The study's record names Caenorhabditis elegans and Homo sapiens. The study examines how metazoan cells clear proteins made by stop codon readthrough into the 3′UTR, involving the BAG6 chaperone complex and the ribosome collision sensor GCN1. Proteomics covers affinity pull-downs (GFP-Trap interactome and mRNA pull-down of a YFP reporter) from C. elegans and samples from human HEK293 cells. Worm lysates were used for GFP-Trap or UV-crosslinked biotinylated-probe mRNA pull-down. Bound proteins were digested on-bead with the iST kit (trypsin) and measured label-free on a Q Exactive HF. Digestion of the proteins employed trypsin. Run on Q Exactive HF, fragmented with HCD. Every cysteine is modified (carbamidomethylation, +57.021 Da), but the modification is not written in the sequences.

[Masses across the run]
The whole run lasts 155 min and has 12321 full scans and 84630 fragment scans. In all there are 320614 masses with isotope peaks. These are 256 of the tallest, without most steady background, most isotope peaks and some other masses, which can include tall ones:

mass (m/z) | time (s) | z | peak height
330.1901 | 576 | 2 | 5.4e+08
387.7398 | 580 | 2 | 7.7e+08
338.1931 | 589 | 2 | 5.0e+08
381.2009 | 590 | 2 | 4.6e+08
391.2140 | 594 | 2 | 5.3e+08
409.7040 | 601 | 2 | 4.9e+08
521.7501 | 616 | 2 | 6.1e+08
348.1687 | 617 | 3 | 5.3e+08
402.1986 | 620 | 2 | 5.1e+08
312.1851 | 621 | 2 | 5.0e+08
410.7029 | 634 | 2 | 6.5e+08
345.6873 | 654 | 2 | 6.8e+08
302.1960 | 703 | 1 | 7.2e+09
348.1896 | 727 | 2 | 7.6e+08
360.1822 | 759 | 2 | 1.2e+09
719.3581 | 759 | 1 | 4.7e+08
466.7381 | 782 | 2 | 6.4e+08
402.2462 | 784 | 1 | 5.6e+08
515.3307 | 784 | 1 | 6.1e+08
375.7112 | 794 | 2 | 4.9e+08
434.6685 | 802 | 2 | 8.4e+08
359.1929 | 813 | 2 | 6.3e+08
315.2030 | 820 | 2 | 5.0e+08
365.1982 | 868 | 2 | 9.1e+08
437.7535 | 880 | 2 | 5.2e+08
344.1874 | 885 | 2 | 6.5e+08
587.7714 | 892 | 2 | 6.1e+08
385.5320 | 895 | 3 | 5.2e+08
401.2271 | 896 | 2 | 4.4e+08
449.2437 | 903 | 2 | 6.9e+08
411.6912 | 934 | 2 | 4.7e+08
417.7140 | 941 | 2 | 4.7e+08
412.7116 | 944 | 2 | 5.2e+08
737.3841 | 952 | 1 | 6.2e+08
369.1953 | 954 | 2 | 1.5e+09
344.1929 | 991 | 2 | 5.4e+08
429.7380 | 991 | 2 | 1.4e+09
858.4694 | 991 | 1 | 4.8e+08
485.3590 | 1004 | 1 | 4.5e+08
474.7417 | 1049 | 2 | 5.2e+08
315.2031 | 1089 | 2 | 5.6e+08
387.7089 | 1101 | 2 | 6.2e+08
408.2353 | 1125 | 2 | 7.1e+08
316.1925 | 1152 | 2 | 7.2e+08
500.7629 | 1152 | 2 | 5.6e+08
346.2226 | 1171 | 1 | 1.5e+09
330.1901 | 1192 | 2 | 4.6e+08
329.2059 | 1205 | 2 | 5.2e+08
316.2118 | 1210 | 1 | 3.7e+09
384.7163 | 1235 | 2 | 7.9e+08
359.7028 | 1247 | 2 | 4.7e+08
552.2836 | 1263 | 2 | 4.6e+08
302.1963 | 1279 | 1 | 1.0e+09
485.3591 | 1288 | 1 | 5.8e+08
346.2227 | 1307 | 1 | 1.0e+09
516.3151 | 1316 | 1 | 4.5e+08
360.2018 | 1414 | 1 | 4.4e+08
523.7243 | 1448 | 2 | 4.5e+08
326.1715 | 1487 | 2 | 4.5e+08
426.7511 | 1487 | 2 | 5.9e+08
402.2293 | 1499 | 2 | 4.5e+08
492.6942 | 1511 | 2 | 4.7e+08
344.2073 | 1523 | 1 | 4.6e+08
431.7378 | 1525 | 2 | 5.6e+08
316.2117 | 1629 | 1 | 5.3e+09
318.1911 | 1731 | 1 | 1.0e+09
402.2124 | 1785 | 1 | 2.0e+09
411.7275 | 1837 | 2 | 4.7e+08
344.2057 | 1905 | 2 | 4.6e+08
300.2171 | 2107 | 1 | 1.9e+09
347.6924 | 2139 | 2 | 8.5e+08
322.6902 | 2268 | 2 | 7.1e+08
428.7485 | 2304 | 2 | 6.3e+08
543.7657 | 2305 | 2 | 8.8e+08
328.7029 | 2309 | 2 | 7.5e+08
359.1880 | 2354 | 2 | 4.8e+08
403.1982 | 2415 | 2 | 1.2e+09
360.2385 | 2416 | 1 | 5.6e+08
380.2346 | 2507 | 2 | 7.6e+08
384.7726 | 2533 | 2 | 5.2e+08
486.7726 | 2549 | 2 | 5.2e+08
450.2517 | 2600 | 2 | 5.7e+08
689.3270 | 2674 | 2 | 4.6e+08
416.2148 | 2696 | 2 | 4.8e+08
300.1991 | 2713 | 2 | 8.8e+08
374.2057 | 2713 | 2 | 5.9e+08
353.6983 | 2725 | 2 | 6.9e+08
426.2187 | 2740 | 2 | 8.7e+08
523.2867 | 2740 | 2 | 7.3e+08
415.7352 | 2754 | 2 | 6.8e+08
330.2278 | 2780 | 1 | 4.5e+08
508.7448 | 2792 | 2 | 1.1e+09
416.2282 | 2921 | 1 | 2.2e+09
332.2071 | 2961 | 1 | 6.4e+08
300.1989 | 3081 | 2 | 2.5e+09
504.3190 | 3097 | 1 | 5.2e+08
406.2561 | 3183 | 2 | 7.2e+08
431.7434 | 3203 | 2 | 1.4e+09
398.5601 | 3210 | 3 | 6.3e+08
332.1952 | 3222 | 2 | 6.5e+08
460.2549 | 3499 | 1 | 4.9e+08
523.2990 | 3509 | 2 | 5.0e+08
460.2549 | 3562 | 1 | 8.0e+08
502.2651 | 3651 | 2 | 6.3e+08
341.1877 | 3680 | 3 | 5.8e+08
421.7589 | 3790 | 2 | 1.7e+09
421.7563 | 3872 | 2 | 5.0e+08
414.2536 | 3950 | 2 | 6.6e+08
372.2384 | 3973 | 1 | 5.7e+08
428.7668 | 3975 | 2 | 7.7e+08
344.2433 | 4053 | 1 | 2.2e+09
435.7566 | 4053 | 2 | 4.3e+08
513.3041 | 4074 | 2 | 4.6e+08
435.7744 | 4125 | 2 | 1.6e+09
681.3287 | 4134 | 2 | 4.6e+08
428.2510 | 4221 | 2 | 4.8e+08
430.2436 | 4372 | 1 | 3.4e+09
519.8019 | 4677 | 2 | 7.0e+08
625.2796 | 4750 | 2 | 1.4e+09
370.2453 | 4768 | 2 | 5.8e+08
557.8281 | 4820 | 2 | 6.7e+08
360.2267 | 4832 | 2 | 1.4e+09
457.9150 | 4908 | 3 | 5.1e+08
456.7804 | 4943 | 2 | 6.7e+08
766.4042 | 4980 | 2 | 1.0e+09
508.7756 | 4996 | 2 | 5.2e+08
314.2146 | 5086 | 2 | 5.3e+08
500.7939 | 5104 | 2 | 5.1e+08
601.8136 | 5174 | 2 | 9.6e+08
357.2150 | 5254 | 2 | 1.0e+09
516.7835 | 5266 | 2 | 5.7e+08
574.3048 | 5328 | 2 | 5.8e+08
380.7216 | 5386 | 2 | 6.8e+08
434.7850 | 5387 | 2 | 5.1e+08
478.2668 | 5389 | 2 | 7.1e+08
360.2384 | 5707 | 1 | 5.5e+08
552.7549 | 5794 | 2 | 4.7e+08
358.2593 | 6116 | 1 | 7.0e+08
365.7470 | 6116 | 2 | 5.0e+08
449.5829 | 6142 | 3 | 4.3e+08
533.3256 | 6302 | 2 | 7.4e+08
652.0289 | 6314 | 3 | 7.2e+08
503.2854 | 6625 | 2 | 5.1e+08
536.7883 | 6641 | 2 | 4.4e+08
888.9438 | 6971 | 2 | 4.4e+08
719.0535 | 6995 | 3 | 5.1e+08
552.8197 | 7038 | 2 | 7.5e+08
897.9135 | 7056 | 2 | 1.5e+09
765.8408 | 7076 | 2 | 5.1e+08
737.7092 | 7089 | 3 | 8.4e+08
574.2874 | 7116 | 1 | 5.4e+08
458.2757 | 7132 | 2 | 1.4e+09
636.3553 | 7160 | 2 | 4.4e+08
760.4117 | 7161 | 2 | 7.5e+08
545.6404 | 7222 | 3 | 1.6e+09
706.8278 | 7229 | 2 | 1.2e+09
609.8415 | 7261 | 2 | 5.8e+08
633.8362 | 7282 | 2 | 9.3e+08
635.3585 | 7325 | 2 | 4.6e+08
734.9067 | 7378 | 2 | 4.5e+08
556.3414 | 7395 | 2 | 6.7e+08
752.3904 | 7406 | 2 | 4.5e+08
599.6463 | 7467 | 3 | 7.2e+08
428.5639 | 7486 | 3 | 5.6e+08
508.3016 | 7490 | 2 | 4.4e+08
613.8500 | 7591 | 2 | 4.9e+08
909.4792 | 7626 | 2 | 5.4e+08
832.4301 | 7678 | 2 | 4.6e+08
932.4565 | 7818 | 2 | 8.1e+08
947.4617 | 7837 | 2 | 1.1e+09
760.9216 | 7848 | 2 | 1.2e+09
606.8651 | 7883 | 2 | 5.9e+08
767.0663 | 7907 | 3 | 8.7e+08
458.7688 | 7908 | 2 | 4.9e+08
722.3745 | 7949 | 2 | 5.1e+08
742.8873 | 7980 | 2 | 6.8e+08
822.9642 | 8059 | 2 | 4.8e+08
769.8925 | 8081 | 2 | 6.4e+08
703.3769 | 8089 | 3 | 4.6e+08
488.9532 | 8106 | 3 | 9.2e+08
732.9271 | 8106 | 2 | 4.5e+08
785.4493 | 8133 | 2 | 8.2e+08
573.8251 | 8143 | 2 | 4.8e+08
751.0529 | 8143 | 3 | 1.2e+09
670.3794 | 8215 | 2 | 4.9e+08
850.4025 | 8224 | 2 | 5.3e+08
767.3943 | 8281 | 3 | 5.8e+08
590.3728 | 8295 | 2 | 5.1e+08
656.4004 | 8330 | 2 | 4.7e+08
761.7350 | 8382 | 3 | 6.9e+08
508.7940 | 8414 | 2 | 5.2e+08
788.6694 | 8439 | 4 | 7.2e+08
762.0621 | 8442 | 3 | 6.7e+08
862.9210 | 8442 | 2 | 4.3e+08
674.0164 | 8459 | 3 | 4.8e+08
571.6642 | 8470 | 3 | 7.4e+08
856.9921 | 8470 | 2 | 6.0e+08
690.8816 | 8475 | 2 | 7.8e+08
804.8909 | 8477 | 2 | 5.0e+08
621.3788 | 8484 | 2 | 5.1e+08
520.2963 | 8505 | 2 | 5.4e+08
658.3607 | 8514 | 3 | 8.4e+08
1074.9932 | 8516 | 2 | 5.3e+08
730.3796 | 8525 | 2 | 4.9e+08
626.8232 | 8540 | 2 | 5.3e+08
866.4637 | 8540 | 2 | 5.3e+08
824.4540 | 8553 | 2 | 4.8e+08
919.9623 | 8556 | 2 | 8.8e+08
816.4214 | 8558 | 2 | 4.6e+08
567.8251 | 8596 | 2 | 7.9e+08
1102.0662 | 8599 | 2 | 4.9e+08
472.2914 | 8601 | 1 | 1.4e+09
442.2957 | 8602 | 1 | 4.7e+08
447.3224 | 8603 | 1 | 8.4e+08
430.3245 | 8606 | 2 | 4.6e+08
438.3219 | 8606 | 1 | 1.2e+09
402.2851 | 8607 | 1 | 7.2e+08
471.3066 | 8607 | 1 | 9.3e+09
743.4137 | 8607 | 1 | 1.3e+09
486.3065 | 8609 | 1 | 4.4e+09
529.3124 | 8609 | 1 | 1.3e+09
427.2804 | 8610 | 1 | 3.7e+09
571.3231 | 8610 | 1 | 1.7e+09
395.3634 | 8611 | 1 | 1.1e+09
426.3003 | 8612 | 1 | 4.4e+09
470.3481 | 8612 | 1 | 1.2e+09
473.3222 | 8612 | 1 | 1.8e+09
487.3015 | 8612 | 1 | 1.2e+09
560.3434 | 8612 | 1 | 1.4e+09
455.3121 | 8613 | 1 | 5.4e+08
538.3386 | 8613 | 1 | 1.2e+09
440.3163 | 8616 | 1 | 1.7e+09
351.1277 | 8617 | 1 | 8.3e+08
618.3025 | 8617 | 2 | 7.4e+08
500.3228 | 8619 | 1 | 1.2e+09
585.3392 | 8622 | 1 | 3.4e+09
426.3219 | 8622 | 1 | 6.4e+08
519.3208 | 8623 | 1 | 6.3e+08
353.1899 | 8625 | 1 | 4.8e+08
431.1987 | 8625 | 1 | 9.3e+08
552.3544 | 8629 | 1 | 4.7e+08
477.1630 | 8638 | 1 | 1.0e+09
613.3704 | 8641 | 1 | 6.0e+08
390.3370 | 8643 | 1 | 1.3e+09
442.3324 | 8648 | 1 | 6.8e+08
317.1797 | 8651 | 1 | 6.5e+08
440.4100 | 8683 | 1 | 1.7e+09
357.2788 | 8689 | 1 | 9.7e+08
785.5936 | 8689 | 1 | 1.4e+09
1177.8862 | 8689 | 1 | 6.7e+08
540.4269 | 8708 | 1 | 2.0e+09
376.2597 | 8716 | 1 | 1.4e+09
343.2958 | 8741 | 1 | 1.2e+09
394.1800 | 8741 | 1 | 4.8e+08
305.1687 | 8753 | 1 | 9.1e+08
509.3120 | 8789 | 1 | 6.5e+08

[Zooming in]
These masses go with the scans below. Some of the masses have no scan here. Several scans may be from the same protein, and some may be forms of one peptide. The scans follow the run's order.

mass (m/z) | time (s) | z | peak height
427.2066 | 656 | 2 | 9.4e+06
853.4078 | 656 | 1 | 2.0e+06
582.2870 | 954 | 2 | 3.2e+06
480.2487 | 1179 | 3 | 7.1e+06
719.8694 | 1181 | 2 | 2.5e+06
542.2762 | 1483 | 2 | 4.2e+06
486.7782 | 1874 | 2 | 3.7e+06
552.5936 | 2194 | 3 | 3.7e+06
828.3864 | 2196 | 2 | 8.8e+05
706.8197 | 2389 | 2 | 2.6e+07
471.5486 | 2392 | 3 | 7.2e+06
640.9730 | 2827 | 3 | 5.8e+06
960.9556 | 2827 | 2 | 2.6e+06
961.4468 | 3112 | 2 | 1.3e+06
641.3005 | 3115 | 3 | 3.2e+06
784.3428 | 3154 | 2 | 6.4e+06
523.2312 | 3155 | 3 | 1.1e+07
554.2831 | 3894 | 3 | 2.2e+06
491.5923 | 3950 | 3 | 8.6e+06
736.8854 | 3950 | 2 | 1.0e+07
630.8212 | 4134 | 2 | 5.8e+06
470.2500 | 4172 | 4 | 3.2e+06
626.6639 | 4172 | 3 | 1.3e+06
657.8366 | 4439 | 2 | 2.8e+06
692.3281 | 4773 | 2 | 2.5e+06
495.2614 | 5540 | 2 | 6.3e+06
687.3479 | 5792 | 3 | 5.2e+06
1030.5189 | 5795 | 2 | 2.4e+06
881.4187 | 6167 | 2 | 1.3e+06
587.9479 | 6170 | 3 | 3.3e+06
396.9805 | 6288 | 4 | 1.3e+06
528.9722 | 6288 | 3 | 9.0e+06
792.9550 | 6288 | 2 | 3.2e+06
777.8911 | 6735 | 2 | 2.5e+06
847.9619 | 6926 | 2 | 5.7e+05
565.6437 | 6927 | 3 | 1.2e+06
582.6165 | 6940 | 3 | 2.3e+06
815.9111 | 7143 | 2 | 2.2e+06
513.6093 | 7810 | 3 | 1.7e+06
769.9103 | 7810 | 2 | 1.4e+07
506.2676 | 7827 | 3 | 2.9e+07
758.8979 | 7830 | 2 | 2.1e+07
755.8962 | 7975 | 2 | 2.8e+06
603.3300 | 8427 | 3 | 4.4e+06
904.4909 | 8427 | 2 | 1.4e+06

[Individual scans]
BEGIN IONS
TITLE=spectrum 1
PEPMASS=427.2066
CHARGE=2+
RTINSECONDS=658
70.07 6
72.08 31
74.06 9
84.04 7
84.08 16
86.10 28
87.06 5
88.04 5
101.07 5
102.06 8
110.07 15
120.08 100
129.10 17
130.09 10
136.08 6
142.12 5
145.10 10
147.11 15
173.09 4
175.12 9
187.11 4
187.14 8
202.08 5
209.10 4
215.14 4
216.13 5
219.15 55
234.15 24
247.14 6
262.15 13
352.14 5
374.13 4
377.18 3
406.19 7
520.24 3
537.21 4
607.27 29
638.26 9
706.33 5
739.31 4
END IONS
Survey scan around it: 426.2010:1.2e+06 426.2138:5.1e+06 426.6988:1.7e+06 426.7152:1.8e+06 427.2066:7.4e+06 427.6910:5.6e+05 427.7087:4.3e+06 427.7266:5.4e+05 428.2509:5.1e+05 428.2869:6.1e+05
Ion assignments: 72.08 Imm-V, 84.08 Imm-K-NH3, 87.06 Imm-N, 88.04 Imm-D, 120.08 Imm-F, 129.10 y1-H2O, 130.09 y1-NH3, 147.11 y1, 187.11 internal VS, 202.08 internal SN, 216.13 y2-H2O, 219.15 a2, 234.15 y2, 247.14 b2, 374.13 internal SNGD, 406.19 y4, 520.24 y5, 607.27 y6, 706.33 y7
Best hit: FVSNGDSK - near certain

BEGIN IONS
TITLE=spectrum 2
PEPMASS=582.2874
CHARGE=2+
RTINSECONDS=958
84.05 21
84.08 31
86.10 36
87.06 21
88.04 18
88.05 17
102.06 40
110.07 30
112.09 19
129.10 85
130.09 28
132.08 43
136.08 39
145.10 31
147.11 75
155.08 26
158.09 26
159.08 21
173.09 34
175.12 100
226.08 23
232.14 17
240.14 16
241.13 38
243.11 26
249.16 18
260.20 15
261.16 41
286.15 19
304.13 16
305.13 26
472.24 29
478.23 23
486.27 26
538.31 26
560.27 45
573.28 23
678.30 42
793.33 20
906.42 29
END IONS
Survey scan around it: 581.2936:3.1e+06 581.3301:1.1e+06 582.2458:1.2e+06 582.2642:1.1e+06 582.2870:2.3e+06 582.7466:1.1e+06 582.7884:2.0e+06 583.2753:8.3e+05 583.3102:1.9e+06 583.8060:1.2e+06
Ion assignments: 84.05 Imm-E-H2O, 86.10 Imm-L/I, 88.04 Imm-D, 102.06 Imm-E, 112.09 Imm-R-NH3, 158.09 y1-NH3, 175.12 y1, 241.13 b2-NH3, 286.15 y2-H2O, 478.23 y4, 486.27 b4, 573.28 p-H2O++, 678.30 y6, 793.33 y7, 906.42 y8
Best hit: TRLDAESSER - near certain

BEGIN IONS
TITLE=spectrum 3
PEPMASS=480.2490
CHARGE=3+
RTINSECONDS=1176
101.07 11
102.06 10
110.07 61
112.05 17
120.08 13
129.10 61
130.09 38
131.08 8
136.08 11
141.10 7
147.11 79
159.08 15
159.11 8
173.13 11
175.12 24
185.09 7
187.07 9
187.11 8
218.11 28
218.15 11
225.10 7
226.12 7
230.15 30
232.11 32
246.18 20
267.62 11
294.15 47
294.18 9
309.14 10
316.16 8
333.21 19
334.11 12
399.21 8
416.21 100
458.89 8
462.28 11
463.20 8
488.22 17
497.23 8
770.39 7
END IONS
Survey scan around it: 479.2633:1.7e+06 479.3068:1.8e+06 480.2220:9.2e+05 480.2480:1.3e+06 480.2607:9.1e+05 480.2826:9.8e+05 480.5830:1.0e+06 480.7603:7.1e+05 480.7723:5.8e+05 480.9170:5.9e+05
Ion assignments: 101.07 Imm-Q, 102.06 Imm-E, 110.07 Imm-H, 129.10 y1-H2O, 130.09 y1-NH3, 147.11 y1, 225.10 b2, 232.11 b4++, 246.18 y2, 267.62 b5++, 309.14 b6-H2O++, 333.21 y3, 463.20 b4, 488.22 b9-H2O++, 497.23 b9++
Best hit: HSTHATEQTISVK - near certain

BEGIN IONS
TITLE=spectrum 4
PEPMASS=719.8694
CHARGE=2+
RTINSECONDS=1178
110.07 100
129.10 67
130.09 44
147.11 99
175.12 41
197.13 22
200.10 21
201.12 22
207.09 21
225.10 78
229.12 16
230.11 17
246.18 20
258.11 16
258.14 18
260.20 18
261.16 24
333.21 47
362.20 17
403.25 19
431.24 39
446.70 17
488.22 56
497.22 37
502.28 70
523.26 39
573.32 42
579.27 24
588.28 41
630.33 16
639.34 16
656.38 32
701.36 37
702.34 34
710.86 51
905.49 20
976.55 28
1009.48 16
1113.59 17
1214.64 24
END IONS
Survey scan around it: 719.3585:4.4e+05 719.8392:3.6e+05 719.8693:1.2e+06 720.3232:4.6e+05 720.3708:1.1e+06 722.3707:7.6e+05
The same neutral mass as scan 3, in a different charge state and at about the same time. Shared peaks include that scan's b2, b9++, y1, y2 and y3.
Ion assignments: 110.07 Imm-H, 129.10 y1-H2O, 130.09 y1-NH3, 147.11 y1, 201.12 internal IS, 207.09 b2-H2O, 225.10 b2, 230.11 internal QT, 246.18 y2, 258.11 internal EQ, 333.21 y3, 446.70 b8++, 488.22 b9-H2O++, 497.22 b9++, 588.28 b11-H2O++, 710.86 p-H2O++, 905.49 y8, 1113.59 y10, 1214.64 y11
Best hit: HSTHATEQTISVK - near certain

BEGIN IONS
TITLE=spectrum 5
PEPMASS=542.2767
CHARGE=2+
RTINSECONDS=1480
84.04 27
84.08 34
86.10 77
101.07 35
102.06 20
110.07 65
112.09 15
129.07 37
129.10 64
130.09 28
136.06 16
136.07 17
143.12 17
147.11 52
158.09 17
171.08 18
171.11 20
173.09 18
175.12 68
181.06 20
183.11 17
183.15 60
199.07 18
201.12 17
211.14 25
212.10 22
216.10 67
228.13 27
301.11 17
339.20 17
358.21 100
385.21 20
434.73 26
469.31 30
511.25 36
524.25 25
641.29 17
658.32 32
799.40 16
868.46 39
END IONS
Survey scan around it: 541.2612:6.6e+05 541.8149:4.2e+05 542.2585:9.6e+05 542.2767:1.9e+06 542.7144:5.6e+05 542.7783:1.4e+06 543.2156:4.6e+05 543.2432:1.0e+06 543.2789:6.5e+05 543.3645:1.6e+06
Ion assignments: 84.04 Imm-Q-NH3, 84.08 Imm-K-NH3, 86.10 Imm-L/I, 101.07 Imm-Q, 129.10 y1-H2O, 130.09 y1-NH3, 147.11 y1, 199.07 b2-NH3, 216.10 b2, 301.11 internal QGD, 339.20 internal PIQ, 358.21 y3, 434.73 y8++, 511.25 internal PIQGD, 641.29 y6-NH3, 658.32 y6, 868.46 y8
Best hit: TNPIQGDPNK - very likely

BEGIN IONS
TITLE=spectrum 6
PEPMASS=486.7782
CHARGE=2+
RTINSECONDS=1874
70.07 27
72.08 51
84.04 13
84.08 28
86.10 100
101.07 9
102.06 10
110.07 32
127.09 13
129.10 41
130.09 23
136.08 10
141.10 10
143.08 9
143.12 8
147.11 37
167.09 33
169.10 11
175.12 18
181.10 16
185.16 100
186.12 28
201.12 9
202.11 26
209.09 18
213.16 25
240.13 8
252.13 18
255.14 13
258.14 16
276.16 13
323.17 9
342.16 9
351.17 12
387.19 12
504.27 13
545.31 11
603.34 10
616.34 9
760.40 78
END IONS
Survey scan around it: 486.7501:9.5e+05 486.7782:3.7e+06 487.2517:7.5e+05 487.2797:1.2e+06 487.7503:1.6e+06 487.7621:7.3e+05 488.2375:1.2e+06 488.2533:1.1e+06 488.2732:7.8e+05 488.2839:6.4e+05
Ion assignments: 70.07 Imm-P, 72.08 Imm-V, 86.10 Imm-L/I, 141.10 internal AP-CO, 169.10 internal AP, 175.12 y1, 185.16 a2, 213.16 b2, 255.14 y2-NH3, 545.31 y5, 616.34 y6, 760.40 y8
Best hit: LVGSATTAPR - very likely

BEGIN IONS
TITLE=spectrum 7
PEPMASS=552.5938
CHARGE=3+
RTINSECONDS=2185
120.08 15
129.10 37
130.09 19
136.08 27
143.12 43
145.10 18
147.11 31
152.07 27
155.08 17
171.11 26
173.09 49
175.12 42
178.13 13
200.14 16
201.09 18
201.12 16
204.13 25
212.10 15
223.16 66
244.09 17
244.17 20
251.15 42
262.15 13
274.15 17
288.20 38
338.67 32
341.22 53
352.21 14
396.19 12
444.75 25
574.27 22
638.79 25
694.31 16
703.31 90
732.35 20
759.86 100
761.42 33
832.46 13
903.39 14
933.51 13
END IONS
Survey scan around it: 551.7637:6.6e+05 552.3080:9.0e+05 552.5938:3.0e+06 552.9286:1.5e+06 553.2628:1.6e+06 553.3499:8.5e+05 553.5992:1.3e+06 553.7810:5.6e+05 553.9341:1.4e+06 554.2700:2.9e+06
Ion assignments: 175.12 y1, 223.16 a2, 244.09 internal EN, 251.15 b2, 262.15 y2, 274.15 y4++, 338.67 y5++, 396.19 y6++, 574.27 y9++, 638.79 y10++, 694.31 y11-H2O++, 703.31 y11++, 759.86 y12++, 903.39 y7-NH3
Best hit: HLEENLEDEERSR - near certain

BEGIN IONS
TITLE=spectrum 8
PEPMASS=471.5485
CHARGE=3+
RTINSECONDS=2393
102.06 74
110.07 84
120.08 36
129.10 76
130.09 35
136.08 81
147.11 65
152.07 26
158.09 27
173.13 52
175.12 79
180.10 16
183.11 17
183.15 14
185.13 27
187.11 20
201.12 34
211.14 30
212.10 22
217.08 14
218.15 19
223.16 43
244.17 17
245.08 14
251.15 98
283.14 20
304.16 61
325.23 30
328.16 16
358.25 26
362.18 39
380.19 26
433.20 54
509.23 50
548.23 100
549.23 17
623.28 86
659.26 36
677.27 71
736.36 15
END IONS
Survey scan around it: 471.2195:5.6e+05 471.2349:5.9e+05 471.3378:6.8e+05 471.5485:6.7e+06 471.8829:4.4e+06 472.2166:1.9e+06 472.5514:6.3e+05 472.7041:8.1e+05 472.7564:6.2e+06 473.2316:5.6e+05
Ion assignments: 102.06 Imm-E, 110.07 Imm-H, 158.09 y1-NH3, 175.12 y1, 217.08 internal ED-CO, 223.16 a2, 245.08 internal ED, 251.15 b2, 304.16 y2, 362.18 b3-H2O, 380.19 b3, 433.20 y3, 509.23 b4, 548.23 y4, 623.28 b5, 659.26 y5-H2O, 677.27 y5, 736.36 b6
Best hit: HLEENLEDEER - near certain

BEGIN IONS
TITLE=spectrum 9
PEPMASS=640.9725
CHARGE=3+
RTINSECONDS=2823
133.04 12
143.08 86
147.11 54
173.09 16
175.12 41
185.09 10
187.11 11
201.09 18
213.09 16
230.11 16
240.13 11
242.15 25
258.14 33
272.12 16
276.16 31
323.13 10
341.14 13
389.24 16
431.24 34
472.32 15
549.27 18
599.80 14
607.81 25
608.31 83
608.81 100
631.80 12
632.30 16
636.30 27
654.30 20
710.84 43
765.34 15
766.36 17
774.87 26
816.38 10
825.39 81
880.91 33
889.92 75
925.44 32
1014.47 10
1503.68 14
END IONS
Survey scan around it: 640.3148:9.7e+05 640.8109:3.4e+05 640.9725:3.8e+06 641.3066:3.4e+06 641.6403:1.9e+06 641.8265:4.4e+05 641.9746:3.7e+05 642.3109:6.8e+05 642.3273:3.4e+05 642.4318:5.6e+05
Ion assignments: 133.04 Imm-C(cam), 143.08 b2, 147.11 y1, 173.09 internal AE-CO, 201.09 internal AE, 230.11 internal TQ, 242.15 internal QL, 258.14 y2-H2O, 272.12 b3, 276.16 y2, 389.24 y3, 549.27 y4, 636.30 y5, 654.30 y10++, 710.84 y11++, 765.34 y6, 766.36 y12-NH3++, 774.87 y12++, 816.38 y13-H2O++, 825.39 y13++, 880.91 y14-H2O++, 889.92 y14++, 925.44 y15++
Best hit: AAETQLREEQESCLEK - near certain

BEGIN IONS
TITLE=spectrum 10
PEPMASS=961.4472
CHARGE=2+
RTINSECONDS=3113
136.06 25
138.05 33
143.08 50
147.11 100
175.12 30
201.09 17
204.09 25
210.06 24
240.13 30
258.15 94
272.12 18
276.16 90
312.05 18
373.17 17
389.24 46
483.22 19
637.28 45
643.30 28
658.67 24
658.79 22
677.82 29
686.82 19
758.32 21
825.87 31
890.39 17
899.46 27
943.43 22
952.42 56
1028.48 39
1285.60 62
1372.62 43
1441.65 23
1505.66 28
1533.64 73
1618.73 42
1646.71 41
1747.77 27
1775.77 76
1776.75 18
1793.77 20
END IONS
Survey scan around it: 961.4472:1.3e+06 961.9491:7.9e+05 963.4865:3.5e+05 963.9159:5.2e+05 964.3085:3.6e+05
Ion assignments: none made
Best hit: no peptide assigned

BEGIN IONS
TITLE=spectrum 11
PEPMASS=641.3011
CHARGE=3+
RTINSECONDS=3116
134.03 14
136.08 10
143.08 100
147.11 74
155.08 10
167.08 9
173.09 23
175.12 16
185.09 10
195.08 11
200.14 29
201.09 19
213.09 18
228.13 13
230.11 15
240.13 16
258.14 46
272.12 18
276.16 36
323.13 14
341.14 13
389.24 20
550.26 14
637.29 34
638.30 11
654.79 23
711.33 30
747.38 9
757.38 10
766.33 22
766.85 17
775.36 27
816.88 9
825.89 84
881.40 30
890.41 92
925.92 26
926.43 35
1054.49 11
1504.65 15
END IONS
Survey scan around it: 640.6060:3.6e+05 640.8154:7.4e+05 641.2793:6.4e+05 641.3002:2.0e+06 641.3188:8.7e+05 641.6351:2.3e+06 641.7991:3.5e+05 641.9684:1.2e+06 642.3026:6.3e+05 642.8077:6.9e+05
Ion assignments: none made
Best hit: unknown

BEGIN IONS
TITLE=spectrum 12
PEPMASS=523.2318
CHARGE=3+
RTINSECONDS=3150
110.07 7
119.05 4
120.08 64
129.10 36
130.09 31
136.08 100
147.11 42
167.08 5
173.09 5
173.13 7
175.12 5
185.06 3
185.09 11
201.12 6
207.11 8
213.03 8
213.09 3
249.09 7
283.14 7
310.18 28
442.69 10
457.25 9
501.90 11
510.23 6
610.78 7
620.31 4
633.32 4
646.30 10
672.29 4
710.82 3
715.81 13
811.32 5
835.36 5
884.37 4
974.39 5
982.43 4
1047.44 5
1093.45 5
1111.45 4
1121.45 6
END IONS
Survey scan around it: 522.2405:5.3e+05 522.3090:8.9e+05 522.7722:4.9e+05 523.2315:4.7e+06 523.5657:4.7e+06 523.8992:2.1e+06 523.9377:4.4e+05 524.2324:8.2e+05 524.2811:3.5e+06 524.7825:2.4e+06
Ion assignments: 120.08 Imm-F, 129.10 y1-H2O, 130.09 y1-NH3, 136.08 Imm-Y, 147.11 y1, 213.09 b2-CH4SO, 249.09 a2, 310.18 y2, 457.25 y3, 501.90 p-CH4SO+++, 610.78 y9++, 620.31 y4, 646.30 y10++, 710.82 y11++, 884.37 b8-CH4SO, 1047.44 b9-CH4SO
Best hit: M[+15.9949]EAAREDEYFYK - near certain

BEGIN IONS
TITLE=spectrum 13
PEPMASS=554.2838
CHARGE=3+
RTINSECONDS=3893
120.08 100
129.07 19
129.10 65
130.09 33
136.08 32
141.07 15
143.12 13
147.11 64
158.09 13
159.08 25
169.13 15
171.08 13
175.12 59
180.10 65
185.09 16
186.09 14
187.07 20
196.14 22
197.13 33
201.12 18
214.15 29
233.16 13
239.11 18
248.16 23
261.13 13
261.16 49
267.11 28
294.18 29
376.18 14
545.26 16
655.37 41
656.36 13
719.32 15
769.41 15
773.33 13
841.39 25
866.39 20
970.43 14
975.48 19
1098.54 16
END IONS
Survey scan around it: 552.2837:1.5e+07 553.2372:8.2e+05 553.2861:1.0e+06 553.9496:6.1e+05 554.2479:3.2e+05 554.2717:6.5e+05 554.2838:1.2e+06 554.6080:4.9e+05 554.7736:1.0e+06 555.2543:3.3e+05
Ion assignments: 120.08 Imm-F, 158.09 y1-NH3, 175.12 y1, 197.13 b2-CH4SO, 261.13 b2, 655.37 y5, 769.41 y6, 1098.54 y9
Best hit: LM[+15.9949]STLNNTNPHFVR as its M+1 isotope - very likely

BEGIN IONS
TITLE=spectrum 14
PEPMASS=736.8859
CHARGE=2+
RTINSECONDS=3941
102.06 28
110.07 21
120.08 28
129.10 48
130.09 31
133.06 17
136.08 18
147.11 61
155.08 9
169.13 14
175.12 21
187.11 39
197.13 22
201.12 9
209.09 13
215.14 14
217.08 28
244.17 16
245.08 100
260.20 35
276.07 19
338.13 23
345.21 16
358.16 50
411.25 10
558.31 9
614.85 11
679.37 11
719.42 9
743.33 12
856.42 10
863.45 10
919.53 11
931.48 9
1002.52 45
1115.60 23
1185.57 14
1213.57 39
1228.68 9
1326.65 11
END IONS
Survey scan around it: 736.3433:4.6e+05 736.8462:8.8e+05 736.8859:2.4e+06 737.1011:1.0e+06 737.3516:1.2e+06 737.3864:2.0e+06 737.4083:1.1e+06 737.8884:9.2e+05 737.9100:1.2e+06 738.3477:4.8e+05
Ion assignments: 102.06 Imm-E, 129.10 y1-H2O, 130.09 y1-NH3, 147.11 y1, 217.08 a2, 245.08 b2, 260.20 y2, 358.16 b3, 558.31 y9++, 614.85 y10++, 679.37 y11++, 931.48 y7, 1002.52 y8, 1115.60 y9, 1185.57 a10, 1213.57 b10, 1326.65 b11
Best hit: DELIAEREQELK - near certain

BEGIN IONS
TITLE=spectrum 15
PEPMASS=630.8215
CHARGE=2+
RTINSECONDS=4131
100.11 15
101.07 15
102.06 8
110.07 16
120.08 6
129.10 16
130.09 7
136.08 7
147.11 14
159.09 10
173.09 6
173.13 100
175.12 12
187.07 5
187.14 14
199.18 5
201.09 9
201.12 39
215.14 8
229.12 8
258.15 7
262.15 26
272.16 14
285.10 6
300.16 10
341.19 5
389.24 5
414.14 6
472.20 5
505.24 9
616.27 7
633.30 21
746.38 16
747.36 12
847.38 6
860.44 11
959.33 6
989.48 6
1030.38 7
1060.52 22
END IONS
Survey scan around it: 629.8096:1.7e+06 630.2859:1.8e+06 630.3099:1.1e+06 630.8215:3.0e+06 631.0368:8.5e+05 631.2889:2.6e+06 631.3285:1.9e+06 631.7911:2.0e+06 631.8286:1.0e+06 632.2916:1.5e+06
Ion assignments: 102.06 Imm-E, 129.10 y1-H2O, 130.09 y1-NH3, 147.11 y1, 173.09 internal AE-CO, 173.13 a2, 201.09 internal AE, 201.12 b2, 258.15 y2-H2O, 272.16 b3, 300.16 internal VAE, 389.24 y3, 472.20 internal EIND, 860.44 y7, 989.48 y8, 1060.52 y9
Best hit: TVAEINDELEK - near certain

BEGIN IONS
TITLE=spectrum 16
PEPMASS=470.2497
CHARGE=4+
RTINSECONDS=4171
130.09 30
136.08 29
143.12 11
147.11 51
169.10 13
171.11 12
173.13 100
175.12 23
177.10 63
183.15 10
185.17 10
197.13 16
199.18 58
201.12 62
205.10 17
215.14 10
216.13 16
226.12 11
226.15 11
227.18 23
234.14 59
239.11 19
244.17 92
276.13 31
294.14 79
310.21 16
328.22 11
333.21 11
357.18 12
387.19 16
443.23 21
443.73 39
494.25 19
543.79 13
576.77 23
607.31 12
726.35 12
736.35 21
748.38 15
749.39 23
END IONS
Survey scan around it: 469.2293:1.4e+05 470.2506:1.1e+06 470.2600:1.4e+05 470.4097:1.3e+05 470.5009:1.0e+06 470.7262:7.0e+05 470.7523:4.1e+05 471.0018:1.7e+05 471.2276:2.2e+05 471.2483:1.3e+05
Ion assignments: 130.09 y1-NH3, 147.11 y1, 199.18 a2, 216.13 y2-H2O, 227.18 b2, 234.14 y2, 310.21 b3-H2O, 328.22 b3, 333.21 y3, 387.19 internal TVAD, 576.77 y10++, 726.35 y13++
Best hit: IITVADISNTDHQHVSK - very likely

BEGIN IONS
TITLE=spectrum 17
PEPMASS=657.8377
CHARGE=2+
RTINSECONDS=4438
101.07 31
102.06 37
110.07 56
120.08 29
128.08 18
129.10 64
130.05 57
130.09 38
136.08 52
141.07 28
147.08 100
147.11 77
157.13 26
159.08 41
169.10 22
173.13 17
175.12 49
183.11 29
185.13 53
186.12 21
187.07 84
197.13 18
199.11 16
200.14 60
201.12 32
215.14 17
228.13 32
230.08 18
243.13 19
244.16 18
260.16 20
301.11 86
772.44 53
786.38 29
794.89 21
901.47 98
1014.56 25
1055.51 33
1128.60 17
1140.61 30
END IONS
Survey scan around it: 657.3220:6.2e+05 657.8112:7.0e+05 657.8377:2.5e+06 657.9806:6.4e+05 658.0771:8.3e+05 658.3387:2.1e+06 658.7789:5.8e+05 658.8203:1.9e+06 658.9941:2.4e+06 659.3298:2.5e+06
Ion assignments: 101.07 Imm-Q, 102.06 Imm-E, 130.05 y1-NH3, 147.08 y1, 159.08 a2, 187.07 b2, 200.14 internal NI-CO, 228.13 internal NI, 243.13 y2-NH3, 260.16 y2, 301.11 b3, 772.44 y6, 901.47 y7, 1014.56 y8, 1055.51 b9, 1128.60 y9
Best hit: GENIELRENLQ - near certain

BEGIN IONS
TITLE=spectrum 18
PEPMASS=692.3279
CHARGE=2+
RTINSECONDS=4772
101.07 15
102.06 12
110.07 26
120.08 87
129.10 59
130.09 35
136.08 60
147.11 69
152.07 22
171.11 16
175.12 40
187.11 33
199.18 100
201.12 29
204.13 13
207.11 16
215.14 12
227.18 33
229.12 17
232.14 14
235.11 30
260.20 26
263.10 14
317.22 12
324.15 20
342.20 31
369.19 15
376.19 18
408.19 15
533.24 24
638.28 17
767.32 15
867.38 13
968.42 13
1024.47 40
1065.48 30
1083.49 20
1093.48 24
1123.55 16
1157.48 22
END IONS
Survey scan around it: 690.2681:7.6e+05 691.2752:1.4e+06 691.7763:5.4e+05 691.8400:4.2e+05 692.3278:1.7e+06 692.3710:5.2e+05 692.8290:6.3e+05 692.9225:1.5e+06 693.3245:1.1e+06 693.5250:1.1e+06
Ion assignments: 101.07 Imm-Q, 102.06 Imm-E, 120.08 Imm-F, 129.10 y1-H2O, 130.09 y1-NH3, 147.11 y1, 199.18 a2, 227.18 b2, 342.20 b3, 376.19 internal LDF, 408.19 y3, 638.28 y5, 767.32 y6, 1093.48 y9-CH4SO, 1157.48 y9
Best hit: LLDFQETEM[+15.9949]NK - near certain

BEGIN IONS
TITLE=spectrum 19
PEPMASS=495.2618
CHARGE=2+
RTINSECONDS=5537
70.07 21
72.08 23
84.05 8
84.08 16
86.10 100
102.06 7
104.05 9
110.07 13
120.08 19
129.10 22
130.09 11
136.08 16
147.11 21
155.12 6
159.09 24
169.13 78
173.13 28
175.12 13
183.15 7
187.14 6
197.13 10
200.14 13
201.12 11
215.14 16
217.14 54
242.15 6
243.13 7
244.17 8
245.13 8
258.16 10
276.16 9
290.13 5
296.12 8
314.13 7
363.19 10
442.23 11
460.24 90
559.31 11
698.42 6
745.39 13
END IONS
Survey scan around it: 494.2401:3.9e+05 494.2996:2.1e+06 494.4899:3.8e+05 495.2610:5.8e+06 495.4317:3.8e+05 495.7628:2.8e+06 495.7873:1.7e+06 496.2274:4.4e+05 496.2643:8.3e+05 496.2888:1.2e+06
Ion assignments: 70.07 Imm-P, 72.08 Imm-V, 84.05 Imm-E-H2O, 84.08 Imm-K-NH3, 86.10 Imm-L/I, 102.06 Imm-E, 104.05 Imm-M, 129.10 y1-H2O, 130.09 y1-NH3, 147.11 y1, 159.09 Imm-W, 169.13 internal VP-CO, 197.13 internal VP, 217.14 a2, 245.13 b2, 276.16 y2, 296.12 internal PSE-H2O, 314.13 internal PSE, 363.19 y3, 442.23 y4-H2O, 460.24 y4, 559.31 y5, 745.39 y6
Best hit: LMWVPSEK - near certain

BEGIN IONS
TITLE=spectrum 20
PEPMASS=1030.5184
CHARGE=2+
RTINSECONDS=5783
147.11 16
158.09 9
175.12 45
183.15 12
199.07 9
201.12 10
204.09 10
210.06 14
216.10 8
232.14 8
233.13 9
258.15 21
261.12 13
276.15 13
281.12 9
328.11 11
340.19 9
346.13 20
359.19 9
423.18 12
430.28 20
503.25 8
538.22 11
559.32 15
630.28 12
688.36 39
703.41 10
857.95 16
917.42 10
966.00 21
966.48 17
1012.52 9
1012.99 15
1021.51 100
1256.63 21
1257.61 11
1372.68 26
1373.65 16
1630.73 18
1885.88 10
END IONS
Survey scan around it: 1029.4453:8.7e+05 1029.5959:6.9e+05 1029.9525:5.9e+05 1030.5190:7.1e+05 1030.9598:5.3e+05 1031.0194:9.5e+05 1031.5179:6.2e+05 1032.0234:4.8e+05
Ion assignments: 158.09 y1-NH3, 175.12 y1, 199.07 b2-H2O, 201.12 internal LS, 216.10 internal SQ, 328.11 b3-H2O, 346.13 b3, 430.28 y4, 559.32 y5, 688.36 y6, 857.95 y15++, 917.42 y8, 966.00 y17++, 1021.51 p-H2O++, 1256.63 y11-NH3, 1372.68 b12, 1630.73 b14, 1885.88 b17
Best hit: ESELSQISIRNDEELAAR - very likely

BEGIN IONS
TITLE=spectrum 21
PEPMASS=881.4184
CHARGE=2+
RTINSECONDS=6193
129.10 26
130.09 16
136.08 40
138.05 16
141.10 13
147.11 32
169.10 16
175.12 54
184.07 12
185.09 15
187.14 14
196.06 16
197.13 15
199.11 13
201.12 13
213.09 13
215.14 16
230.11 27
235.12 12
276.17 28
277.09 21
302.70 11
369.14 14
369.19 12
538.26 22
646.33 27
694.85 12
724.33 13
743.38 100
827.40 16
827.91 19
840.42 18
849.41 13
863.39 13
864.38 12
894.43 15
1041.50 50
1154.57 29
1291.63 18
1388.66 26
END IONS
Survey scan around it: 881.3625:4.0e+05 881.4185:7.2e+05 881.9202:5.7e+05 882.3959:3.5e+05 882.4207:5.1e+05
Ion assignments: 136.08 Imm-Y, 175.12 y1, 213.09 b2-CH4SO, 235.12 internal PH, 277.09 b2, 538.26 y4, 646.33 y11++, 694.85 y12++, 724.33 y6, 743.38 y13++, 849.41 p-CH4SO++, 894.43 y8, 1041.50 y9, 1291.63 y11
Best hit: EM[+15.9949]PPHIFAVADEAYR - near certain

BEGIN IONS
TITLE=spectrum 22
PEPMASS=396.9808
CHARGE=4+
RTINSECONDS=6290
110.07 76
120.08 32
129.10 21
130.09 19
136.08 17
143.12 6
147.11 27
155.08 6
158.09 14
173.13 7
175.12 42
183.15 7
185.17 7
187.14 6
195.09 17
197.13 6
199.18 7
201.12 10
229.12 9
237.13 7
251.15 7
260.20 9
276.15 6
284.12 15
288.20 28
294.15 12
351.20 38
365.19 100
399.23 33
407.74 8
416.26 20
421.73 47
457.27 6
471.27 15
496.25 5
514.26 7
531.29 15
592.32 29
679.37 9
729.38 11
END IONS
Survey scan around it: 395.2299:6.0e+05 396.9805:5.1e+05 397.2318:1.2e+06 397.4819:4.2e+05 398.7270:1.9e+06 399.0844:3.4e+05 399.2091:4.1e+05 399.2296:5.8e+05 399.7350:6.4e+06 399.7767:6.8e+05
Ion assignments: 110.07 Imm-H, 158.09 y1-NH3, 175.12 y1, 195.09 b2, 201.12 internal LD-CO, 229.12 internal LD, 251.15 internal HL, 276.15 b3-H2O, 288.20 y2, 294.15 b3, 365.19 b7++, 399.23 y3-NH3, 416.26 y3, 421.73 b8++, 471.27 b9++, 514.26 y4-NH3, 531.29 y4, 592.32 b6, 729.38 b7
Best hit: HGVLNAHLVLDQLR - near certain

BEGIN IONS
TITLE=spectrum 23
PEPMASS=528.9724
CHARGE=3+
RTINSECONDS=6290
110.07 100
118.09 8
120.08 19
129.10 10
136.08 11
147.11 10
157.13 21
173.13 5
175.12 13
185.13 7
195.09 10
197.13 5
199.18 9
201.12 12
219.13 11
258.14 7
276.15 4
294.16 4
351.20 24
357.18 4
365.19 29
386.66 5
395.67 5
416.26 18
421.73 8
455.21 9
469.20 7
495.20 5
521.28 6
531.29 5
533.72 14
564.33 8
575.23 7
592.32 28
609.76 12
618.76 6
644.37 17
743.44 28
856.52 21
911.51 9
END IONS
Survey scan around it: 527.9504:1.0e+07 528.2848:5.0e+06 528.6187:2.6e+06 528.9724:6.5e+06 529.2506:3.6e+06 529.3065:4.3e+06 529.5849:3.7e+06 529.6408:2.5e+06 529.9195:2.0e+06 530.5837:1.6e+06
Same neutral mass as scan 22, at another charge and at about the same time. Shared peaks include that scan's b2, b3, b6, b7++, b8++, y1, y3 and y4.
Ion assignments: 110.07 Imm-H, 175.12 y1, 195.09 b2, 276.15 b3-H2O, 294.16 b3, 357.18 internal LDQ, 365.19 b7++, 416.26 y3, 421.73 b8++, 521.28 b5, 531.29 y4, 564.33 a6, 592.32 b6, 644.37 y5, 743.44 y6, 856.52 y7
Best hit: HGVLNAHLVLDQLR - near certain

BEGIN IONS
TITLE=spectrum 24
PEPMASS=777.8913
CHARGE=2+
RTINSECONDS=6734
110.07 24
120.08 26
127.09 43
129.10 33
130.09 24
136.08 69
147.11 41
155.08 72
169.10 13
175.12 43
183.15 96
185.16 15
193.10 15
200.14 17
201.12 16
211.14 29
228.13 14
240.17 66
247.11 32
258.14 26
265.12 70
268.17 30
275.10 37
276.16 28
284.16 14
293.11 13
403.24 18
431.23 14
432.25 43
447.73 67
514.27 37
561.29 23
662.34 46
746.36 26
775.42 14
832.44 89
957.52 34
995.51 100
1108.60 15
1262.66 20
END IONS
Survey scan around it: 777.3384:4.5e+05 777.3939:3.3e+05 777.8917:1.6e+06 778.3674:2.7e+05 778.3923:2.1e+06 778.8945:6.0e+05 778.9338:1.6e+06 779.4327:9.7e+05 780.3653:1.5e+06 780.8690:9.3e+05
Ion assignments: 127.09 internal GP-CO, 129.10 y1-H2O, 130.09 y1-NH3, 136.08 Imm-Y, 147.11 y1, 155.08 internal GP, 183.15 internal PI-CO, 211.14 internal PI, 258.14 y2-H2O, 265.12 a2, 268.17 internal GPI, 275.10 b2-H2O, 276.16 y2, 293.11 b2, 431.23 internal YGPI, 432.25 y4, 561.29 y5, 662.34 y6, 775.42 y7, 832.44 y8, 995.51 y9, 1108.60 y10, 1262.66 y12
Best hit: EYGPIYGITEGVEK - near certain

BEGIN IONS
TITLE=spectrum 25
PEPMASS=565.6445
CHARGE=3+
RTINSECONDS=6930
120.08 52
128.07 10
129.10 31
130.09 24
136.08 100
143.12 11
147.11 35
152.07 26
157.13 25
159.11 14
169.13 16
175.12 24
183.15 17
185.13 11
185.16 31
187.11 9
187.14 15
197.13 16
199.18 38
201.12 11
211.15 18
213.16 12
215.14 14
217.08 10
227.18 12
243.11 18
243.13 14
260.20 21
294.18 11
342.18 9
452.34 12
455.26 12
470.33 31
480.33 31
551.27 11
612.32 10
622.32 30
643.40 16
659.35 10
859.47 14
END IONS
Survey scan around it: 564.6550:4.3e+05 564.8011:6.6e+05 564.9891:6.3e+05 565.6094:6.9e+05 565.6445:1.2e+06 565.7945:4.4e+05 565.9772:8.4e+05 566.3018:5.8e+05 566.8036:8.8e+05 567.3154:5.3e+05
Ion assignments: 120.08 Imm-F, 129.10 y1-H2O, 130.09 y1-NH3, 136.08 Imm-Y, 147.11 y1, 157.13 internal IA-CO, 175.12 b3-H2O++, 183.15 internal IP-CO, 185.13 internal IA, 187.14 internal TI-CO, 197.13 internal TI-H2O, 211.15 internal IP, 215.14 internal TI, 217.08 internal TD, 294.18 y2, 452.34 a4, 480.33 b4, 622.32 y5, 643.40 b5, 859.47 b7
Best hit: RIPIYTDTIAEQFK - very likely

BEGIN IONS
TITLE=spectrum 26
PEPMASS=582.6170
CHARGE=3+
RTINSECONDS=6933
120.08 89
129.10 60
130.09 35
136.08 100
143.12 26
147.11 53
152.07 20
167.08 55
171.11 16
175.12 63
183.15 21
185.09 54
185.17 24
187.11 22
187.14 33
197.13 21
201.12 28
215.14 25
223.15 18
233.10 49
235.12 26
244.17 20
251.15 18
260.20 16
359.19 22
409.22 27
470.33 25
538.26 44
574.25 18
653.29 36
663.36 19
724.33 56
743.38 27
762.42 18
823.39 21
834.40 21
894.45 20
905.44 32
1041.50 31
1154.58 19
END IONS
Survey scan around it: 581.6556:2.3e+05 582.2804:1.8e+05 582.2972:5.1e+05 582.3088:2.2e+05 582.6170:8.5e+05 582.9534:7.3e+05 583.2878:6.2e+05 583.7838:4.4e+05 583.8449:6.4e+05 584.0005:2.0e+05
Compared with scan 21, this peptide measures about 15.99 Da lighter. Recurring here: scan 21's y1, y4, y6, y9 and y13++.
Ion assignments: 120.08 Imm-F, 136.08 Imm-Y, 143.12 internal AV-CO, 171.11 internal AV, 175.12 y1, 223.15 internal HI-CO, 233.10 a2, 235.12 internal PH, 251.15 internal HI, 409.22 y3, 538.26 y4, 574.25 b5-H2O, 653.29 y5, 663.36 internal PPHIFA, 724.33 y6, 743.38 y13++, 823.39 y7, 834.40 b7-H2O, 905.44 b8-H2O, 1041.50 y9, 1154.58 y10
Best hit: EMPPHIFAVADEAYR - near certain

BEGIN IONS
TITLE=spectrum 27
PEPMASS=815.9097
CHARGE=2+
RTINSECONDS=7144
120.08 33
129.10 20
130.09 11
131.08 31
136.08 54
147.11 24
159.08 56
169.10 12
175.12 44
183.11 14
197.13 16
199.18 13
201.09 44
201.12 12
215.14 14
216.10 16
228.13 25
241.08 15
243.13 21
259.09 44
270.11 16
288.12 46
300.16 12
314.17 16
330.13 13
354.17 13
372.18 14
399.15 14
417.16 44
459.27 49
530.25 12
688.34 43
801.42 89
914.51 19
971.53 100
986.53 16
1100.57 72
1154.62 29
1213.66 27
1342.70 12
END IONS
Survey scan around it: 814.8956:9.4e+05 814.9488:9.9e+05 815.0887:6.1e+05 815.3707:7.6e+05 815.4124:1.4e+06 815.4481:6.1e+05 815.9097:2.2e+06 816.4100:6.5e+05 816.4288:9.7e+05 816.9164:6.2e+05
Ion assignments: 131.08 a2, 159.08 b2, 175.12 y1, 201.09 internal AE, 215.14 internal EL-CO, 228.13 internal IN, 241.08 internal EE-H2O, 243.13 internal EL, 259.09 internal EE, 270.11 b3-H2O, 288.12 b3, 300.16 internal LEG, 330.13 internal AEE, 354.17 internal EEL-H2O, 372.18 internal EEL, 399.15 b4-H2O, 417.16 b4, 459.27 y4, 530.25 b5, 688.34 y6, 801.42 y7, 914.51 y8, 971.53 y9, 1100.57 y10, 1213.66 y11, 1342.70 y12
Best hit: SAEELEGIINDANVR as its M+1 isotope - near certain

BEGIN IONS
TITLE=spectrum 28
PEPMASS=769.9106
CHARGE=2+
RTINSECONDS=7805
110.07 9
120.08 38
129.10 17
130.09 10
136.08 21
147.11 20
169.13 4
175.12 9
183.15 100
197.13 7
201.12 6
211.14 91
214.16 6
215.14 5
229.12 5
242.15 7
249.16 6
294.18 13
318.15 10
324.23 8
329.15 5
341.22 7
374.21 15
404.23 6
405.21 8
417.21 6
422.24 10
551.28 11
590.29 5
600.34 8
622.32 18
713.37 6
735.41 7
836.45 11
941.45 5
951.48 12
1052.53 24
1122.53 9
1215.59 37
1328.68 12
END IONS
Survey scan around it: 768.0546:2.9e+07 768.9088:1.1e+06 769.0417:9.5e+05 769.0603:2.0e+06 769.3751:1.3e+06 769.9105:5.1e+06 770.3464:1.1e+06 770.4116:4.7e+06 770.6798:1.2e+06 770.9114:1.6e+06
Against scan 25, this peptide measures about 156.11 Da lighter. Recurring here: scan 25's y1, y2 and y5. Moved by the same mass: scan 25's b4 to 324.23 (b3 here).
Ion assignments: 120.08 Imm-F, 129.10 y1-H2O, 130.09 y1-NH3, 136.08 Imm-Y, 147.11 y1, 183.15 a2, 197.13 internal TI-H2O, 211.14 b2, 215.14 internal TI, 294.18 y2, 324.23 b3, 329.15 internal AEQ, 374.21 internal PIY, 404.23 y3-H2O, 405.21 y3-NH3, 422.24 y3, 551.28 y4, 590.29 internal PIYTD, 622.32 y5, 713.37 y12++, 735.41 y6, 836.45 y7, 951.48 y8, 1052.53 y9, 1215.59 y10, 1328.68 y11
Best hit: IPIYTDTIAEQFK - near certain

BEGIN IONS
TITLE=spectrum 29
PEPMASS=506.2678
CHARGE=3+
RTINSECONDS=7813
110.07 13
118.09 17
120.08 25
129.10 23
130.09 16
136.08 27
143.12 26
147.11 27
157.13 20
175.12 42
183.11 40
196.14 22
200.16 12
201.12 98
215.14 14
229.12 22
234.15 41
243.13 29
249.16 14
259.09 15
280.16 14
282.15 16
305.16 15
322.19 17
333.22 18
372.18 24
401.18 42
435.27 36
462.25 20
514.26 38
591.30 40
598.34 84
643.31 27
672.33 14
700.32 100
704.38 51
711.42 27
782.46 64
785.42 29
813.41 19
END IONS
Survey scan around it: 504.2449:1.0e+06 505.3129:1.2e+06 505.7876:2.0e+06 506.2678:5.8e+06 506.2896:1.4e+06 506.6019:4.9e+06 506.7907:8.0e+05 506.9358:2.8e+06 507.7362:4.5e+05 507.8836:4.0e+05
Ion assignments: 129.10 y1-H2O, 130.09 y1-NH3, 147.11 y1, 234.15 y2, 333.22 y3, 372.18 internal ELE, 401.18 b3, 462.25 y4, 514.26 b4, 591.30 y5, 643.31 b5, 672.33 y12-NH3++, 700.32 b6, 704.38 y6, 785.42 a7, 813.41 b7
Best hit: RDELEGILEEVSK - near certain
Probable second peptide in the scan: EVALYLFR, charge 2, m/z 505.79; its peaks: 175.12 y1, 229.12 b2, 322.19 y2, 435.27 y3, 598.34 y4, 711.42 y5, 782.46 y6

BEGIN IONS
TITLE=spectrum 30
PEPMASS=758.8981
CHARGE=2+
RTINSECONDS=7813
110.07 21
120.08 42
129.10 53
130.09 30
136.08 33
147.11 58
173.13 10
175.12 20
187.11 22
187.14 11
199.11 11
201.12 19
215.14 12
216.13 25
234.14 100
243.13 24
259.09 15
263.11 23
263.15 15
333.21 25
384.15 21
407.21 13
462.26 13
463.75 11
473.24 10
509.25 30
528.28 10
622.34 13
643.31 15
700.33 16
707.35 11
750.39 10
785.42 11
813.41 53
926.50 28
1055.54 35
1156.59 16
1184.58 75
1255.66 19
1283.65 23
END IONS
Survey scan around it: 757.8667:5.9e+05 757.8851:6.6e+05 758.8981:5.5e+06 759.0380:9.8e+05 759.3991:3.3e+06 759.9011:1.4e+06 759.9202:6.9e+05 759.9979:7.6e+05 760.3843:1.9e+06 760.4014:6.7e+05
Same neutral mass as scan 29, in a different charge state and at about the same time. The peaks in common include scan 29's b5, b6, b7, y1, y2, y3 and y4.
Ion assignments: 129.10 y1-H2O, 130.09 y1-NH3, 147.11 y1, 187.11 internal VS, 215.14 internal EL-CO, 216.13 y2-H2O, 234.14 y2, 243.13 internal EL, 259.09 internal EE, 333.21 y3, 384.15 b3-NH3, 407.21 b7++, 462.26 y4, 463.75 b8++, 528.28 b9++, 643.31 b5, 700.33 b6, 785.42 a7, 813.41 b7, 926.50 b8, 1055.54 b9, 1156.59 a10, 1184.58 b10, 1255.66 a11, 1283.65 b11
Best hit: RDELEGILEEVSK - near certain

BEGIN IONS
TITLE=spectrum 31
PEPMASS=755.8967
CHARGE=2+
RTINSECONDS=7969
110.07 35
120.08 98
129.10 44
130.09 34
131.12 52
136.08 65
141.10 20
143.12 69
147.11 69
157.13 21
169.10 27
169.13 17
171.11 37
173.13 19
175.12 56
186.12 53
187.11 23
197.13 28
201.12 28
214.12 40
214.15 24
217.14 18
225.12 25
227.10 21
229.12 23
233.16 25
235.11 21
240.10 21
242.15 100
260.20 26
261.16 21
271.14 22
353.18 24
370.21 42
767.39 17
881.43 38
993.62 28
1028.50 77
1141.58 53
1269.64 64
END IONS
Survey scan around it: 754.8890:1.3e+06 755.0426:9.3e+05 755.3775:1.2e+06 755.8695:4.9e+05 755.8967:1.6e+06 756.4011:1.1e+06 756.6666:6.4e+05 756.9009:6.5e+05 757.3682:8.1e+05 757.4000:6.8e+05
Ion assignments: 120.08 Imm-F, 175.12 y1, 214.15 a2, 225.12 b2-NH3, 233.16 internal LF-CO, 242.15 b2, 261.16 internal LF, 353.18 b3-NH3, 370.21 b3, 767.39 y6, 881.43 y7, 1028.50 y8, 1141.58 y9, 1269.64 y10
Best hit: LQQLFNNTMFVR - near certain

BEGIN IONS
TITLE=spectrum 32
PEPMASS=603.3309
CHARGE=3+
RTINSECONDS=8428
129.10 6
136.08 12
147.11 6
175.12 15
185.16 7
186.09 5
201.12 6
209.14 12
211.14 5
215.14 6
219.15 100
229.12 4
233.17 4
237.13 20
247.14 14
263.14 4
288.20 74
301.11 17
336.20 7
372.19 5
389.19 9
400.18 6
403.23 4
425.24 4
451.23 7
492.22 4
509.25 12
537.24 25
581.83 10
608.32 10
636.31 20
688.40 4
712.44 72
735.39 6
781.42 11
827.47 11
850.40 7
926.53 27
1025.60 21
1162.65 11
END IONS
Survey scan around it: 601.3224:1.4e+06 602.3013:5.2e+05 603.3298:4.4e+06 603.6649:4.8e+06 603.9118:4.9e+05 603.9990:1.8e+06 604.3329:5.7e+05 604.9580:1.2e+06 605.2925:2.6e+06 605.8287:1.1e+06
Ion assignments: 175.12 y1, 186.09 internal GGA, 201.12 internal DL-CO, 209.14 internal VH-CO, 211.14 internal PL, 219.15 a2, 229.12 internal DL, 237.13 internal VH, 247.14 b2, 288.20 y2, 301.11 internal GGAD, 336.20 internal VHV, 403.23 y3, 425.24 internal VDPL, 451.23 internal DVHV, 581.83 y10++, 712.44 y6, 781.42 y15++, 827.47 y7, 926.53 y8, 1025.60 y9, 1162.65 y10
Best hit: FVGGADVHVVDPLVDLR - near certain

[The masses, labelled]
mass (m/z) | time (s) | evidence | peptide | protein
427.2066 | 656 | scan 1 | FVSNGDSK | nmy-2
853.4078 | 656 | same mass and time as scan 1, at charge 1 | FVSNGDSK | nmy-2
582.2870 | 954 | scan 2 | TRLDAESSER | nmy-2
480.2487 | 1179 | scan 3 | HSTHATEQTISVK | Protein F37C4.5 (H2KZM0)
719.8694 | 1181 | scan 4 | HSTHATEQTISVK | Protein F37C4.5 (H2KZM0)
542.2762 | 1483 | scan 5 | TNPIQGDPNK | cyp-13A5 (or a close relative)
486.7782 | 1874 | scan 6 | LVGSATTAPR | cyp-13A5
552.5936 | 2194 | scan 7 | HLEENLEDEERSR | nmy-2
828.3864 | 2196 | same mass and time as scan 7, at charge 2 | HLEENLEDEERSR | nmy-2
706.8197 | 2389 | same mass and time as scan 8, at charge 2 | HLEENLEDEER | nmy-2
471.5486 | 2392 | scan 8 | HLEENLEDEER | nmy-2
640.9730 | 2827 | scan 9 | AAETQLREEQESCLEK | nmy-2
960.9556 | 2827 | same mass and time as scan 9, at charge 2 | AAETQLREEQESCLEK | nmy-2
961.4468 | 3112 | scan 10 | unlabelled | -
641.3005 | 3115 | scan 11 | unlabelled | -
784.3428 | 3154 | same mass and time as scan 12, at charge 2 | M[+15.9949]EAAREDEYFYK | mai-2
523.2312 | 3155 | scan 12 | M[+15.9949]EAAREDEYFYK | mai-2
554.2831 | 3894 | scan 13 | LM[+15.9949]STLNNTNPHFVR as its M+1 isotope | nmy-2
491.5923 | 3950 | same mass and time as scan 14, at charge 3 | DELIAEREQELK | nmy-2
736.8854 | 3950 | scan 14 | DELIAEREQELK | nmy-2
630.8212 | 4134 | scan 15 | TVAEINDELEK | nmy-2
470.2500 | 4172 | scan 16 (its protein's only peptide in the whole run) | IITVADISNTDHQHVSK | clec-218 (rests on one peptide)
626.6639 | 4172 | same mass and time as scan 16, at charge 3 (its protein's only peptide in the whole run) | IITVADISNTDHQHVSK | clec-218 (rests on one peptide)
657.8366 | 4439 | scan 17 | GENIELRENLQ | Protein F37C4.5 (H2KZM0)
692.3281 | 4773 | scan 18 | LLDFQETEM[+15.9949]NK | Protein F37C4.5 (H2KZM0)
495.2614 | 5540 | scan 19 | LMWVPSEK | nmy-2
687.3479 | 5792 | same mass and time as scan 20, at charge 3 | ESELSQISIRNDEELAAR | nmy-2
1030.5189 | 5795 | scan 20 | ESELSQISIRNDEELAAR | nmy-2
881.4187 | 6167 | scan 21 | EM[+15.9949]PPHIFAVADEAYR | nmy-2
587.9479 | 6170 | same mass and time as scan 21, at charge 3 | EM[+15.9949]PPHIFAVADEAYR | nmy-2
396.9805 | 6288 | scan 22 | HGVLNAHLVLDQLR | nmy-2
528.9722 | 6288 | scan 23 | HGVLNAHLVLDQLR | nmy-2
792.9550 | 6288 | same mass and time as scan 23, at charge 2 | HGVLNAHLVLDQLR | nmy-2
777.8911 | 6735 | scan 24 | EYGPIYGITEGVEK | cyp-13A5
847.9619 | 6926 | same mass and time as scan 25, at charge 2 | RIPIYTDTIAEQFK | nmy-2
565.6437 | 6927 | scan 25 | RIPIYTDTIAEQFK | nmy-2
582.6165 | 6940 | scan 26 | EMPPHIFAVADEAYR | nmy-2
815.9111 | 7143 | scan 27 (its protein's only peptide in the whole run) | SAEELEGIINDANVR as its M+1 isotope | Seryl-tRNA synthetase (Q21174) (rests on one peptide)
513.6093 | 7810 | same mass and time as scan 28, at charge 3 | IPIYTDTIAEQFK | nmy-2
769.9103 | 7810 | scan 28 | IPIYTDTIAEQFK | nmy-2
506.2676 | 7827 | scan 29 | RDELEGILEEVSK | nmy-2
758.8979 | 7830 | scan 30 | RDELEGILEEVSK | nmy-2
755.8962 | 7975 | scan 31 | LQQLFNNTMFVR | nmy-2
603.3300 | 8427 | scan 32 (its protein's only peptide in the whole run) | FVGGADVHVVDPLVDLR | Seryl-tRNA synthetase (Q21174) (rests on one peptide)
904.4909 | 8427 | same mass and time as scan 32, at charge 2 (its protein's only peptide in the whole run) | FVGGADVHVVDPLVDLR | Seryl-tRNA synthetase (Q21174) (rests on one peptide)

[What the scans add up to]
- Scans 1, 2, 7, 8, 9, 13, 14, 15, 19, 20, 21, 22, 23, 25, 26, 28, 29, 30 and 31: 16 peptides of Non-muscle myosin heavy chain II (nmy-2, Q22869). These scans cover residues 34-41, 131-144, 150-164, 321-328, 496-507, 673-686, 696-709, 861-872, 904-913, 927-939, 964-976, 1045-1055, 1069-1084 and 1099-1116 of its 2003 residues.
- Scans 3, 4, 17 and 18: 3 peptides of Protein F37C4.5 (CELE_ZK1055.6, H2KZM0). These scans cover residues 150-160, 456-468 and 554-564 of its 564 residues.
- Scans 5, 6 and 24: 3 peptides of Putative cytochrome P450 CYP13A5 (cyp-13A5, Q27514). These scans cover residues 63-76, 102-111 and 499-508 of its 520 residues. 1 of the peptides could also come from a close relative.
- Scans 27 and 32: 2 peptides of Seryl-tRNA synthetase (CELE_K03B4.1, Q21174). These scans cover residues 17-33 and 262-276 of its 388 residues.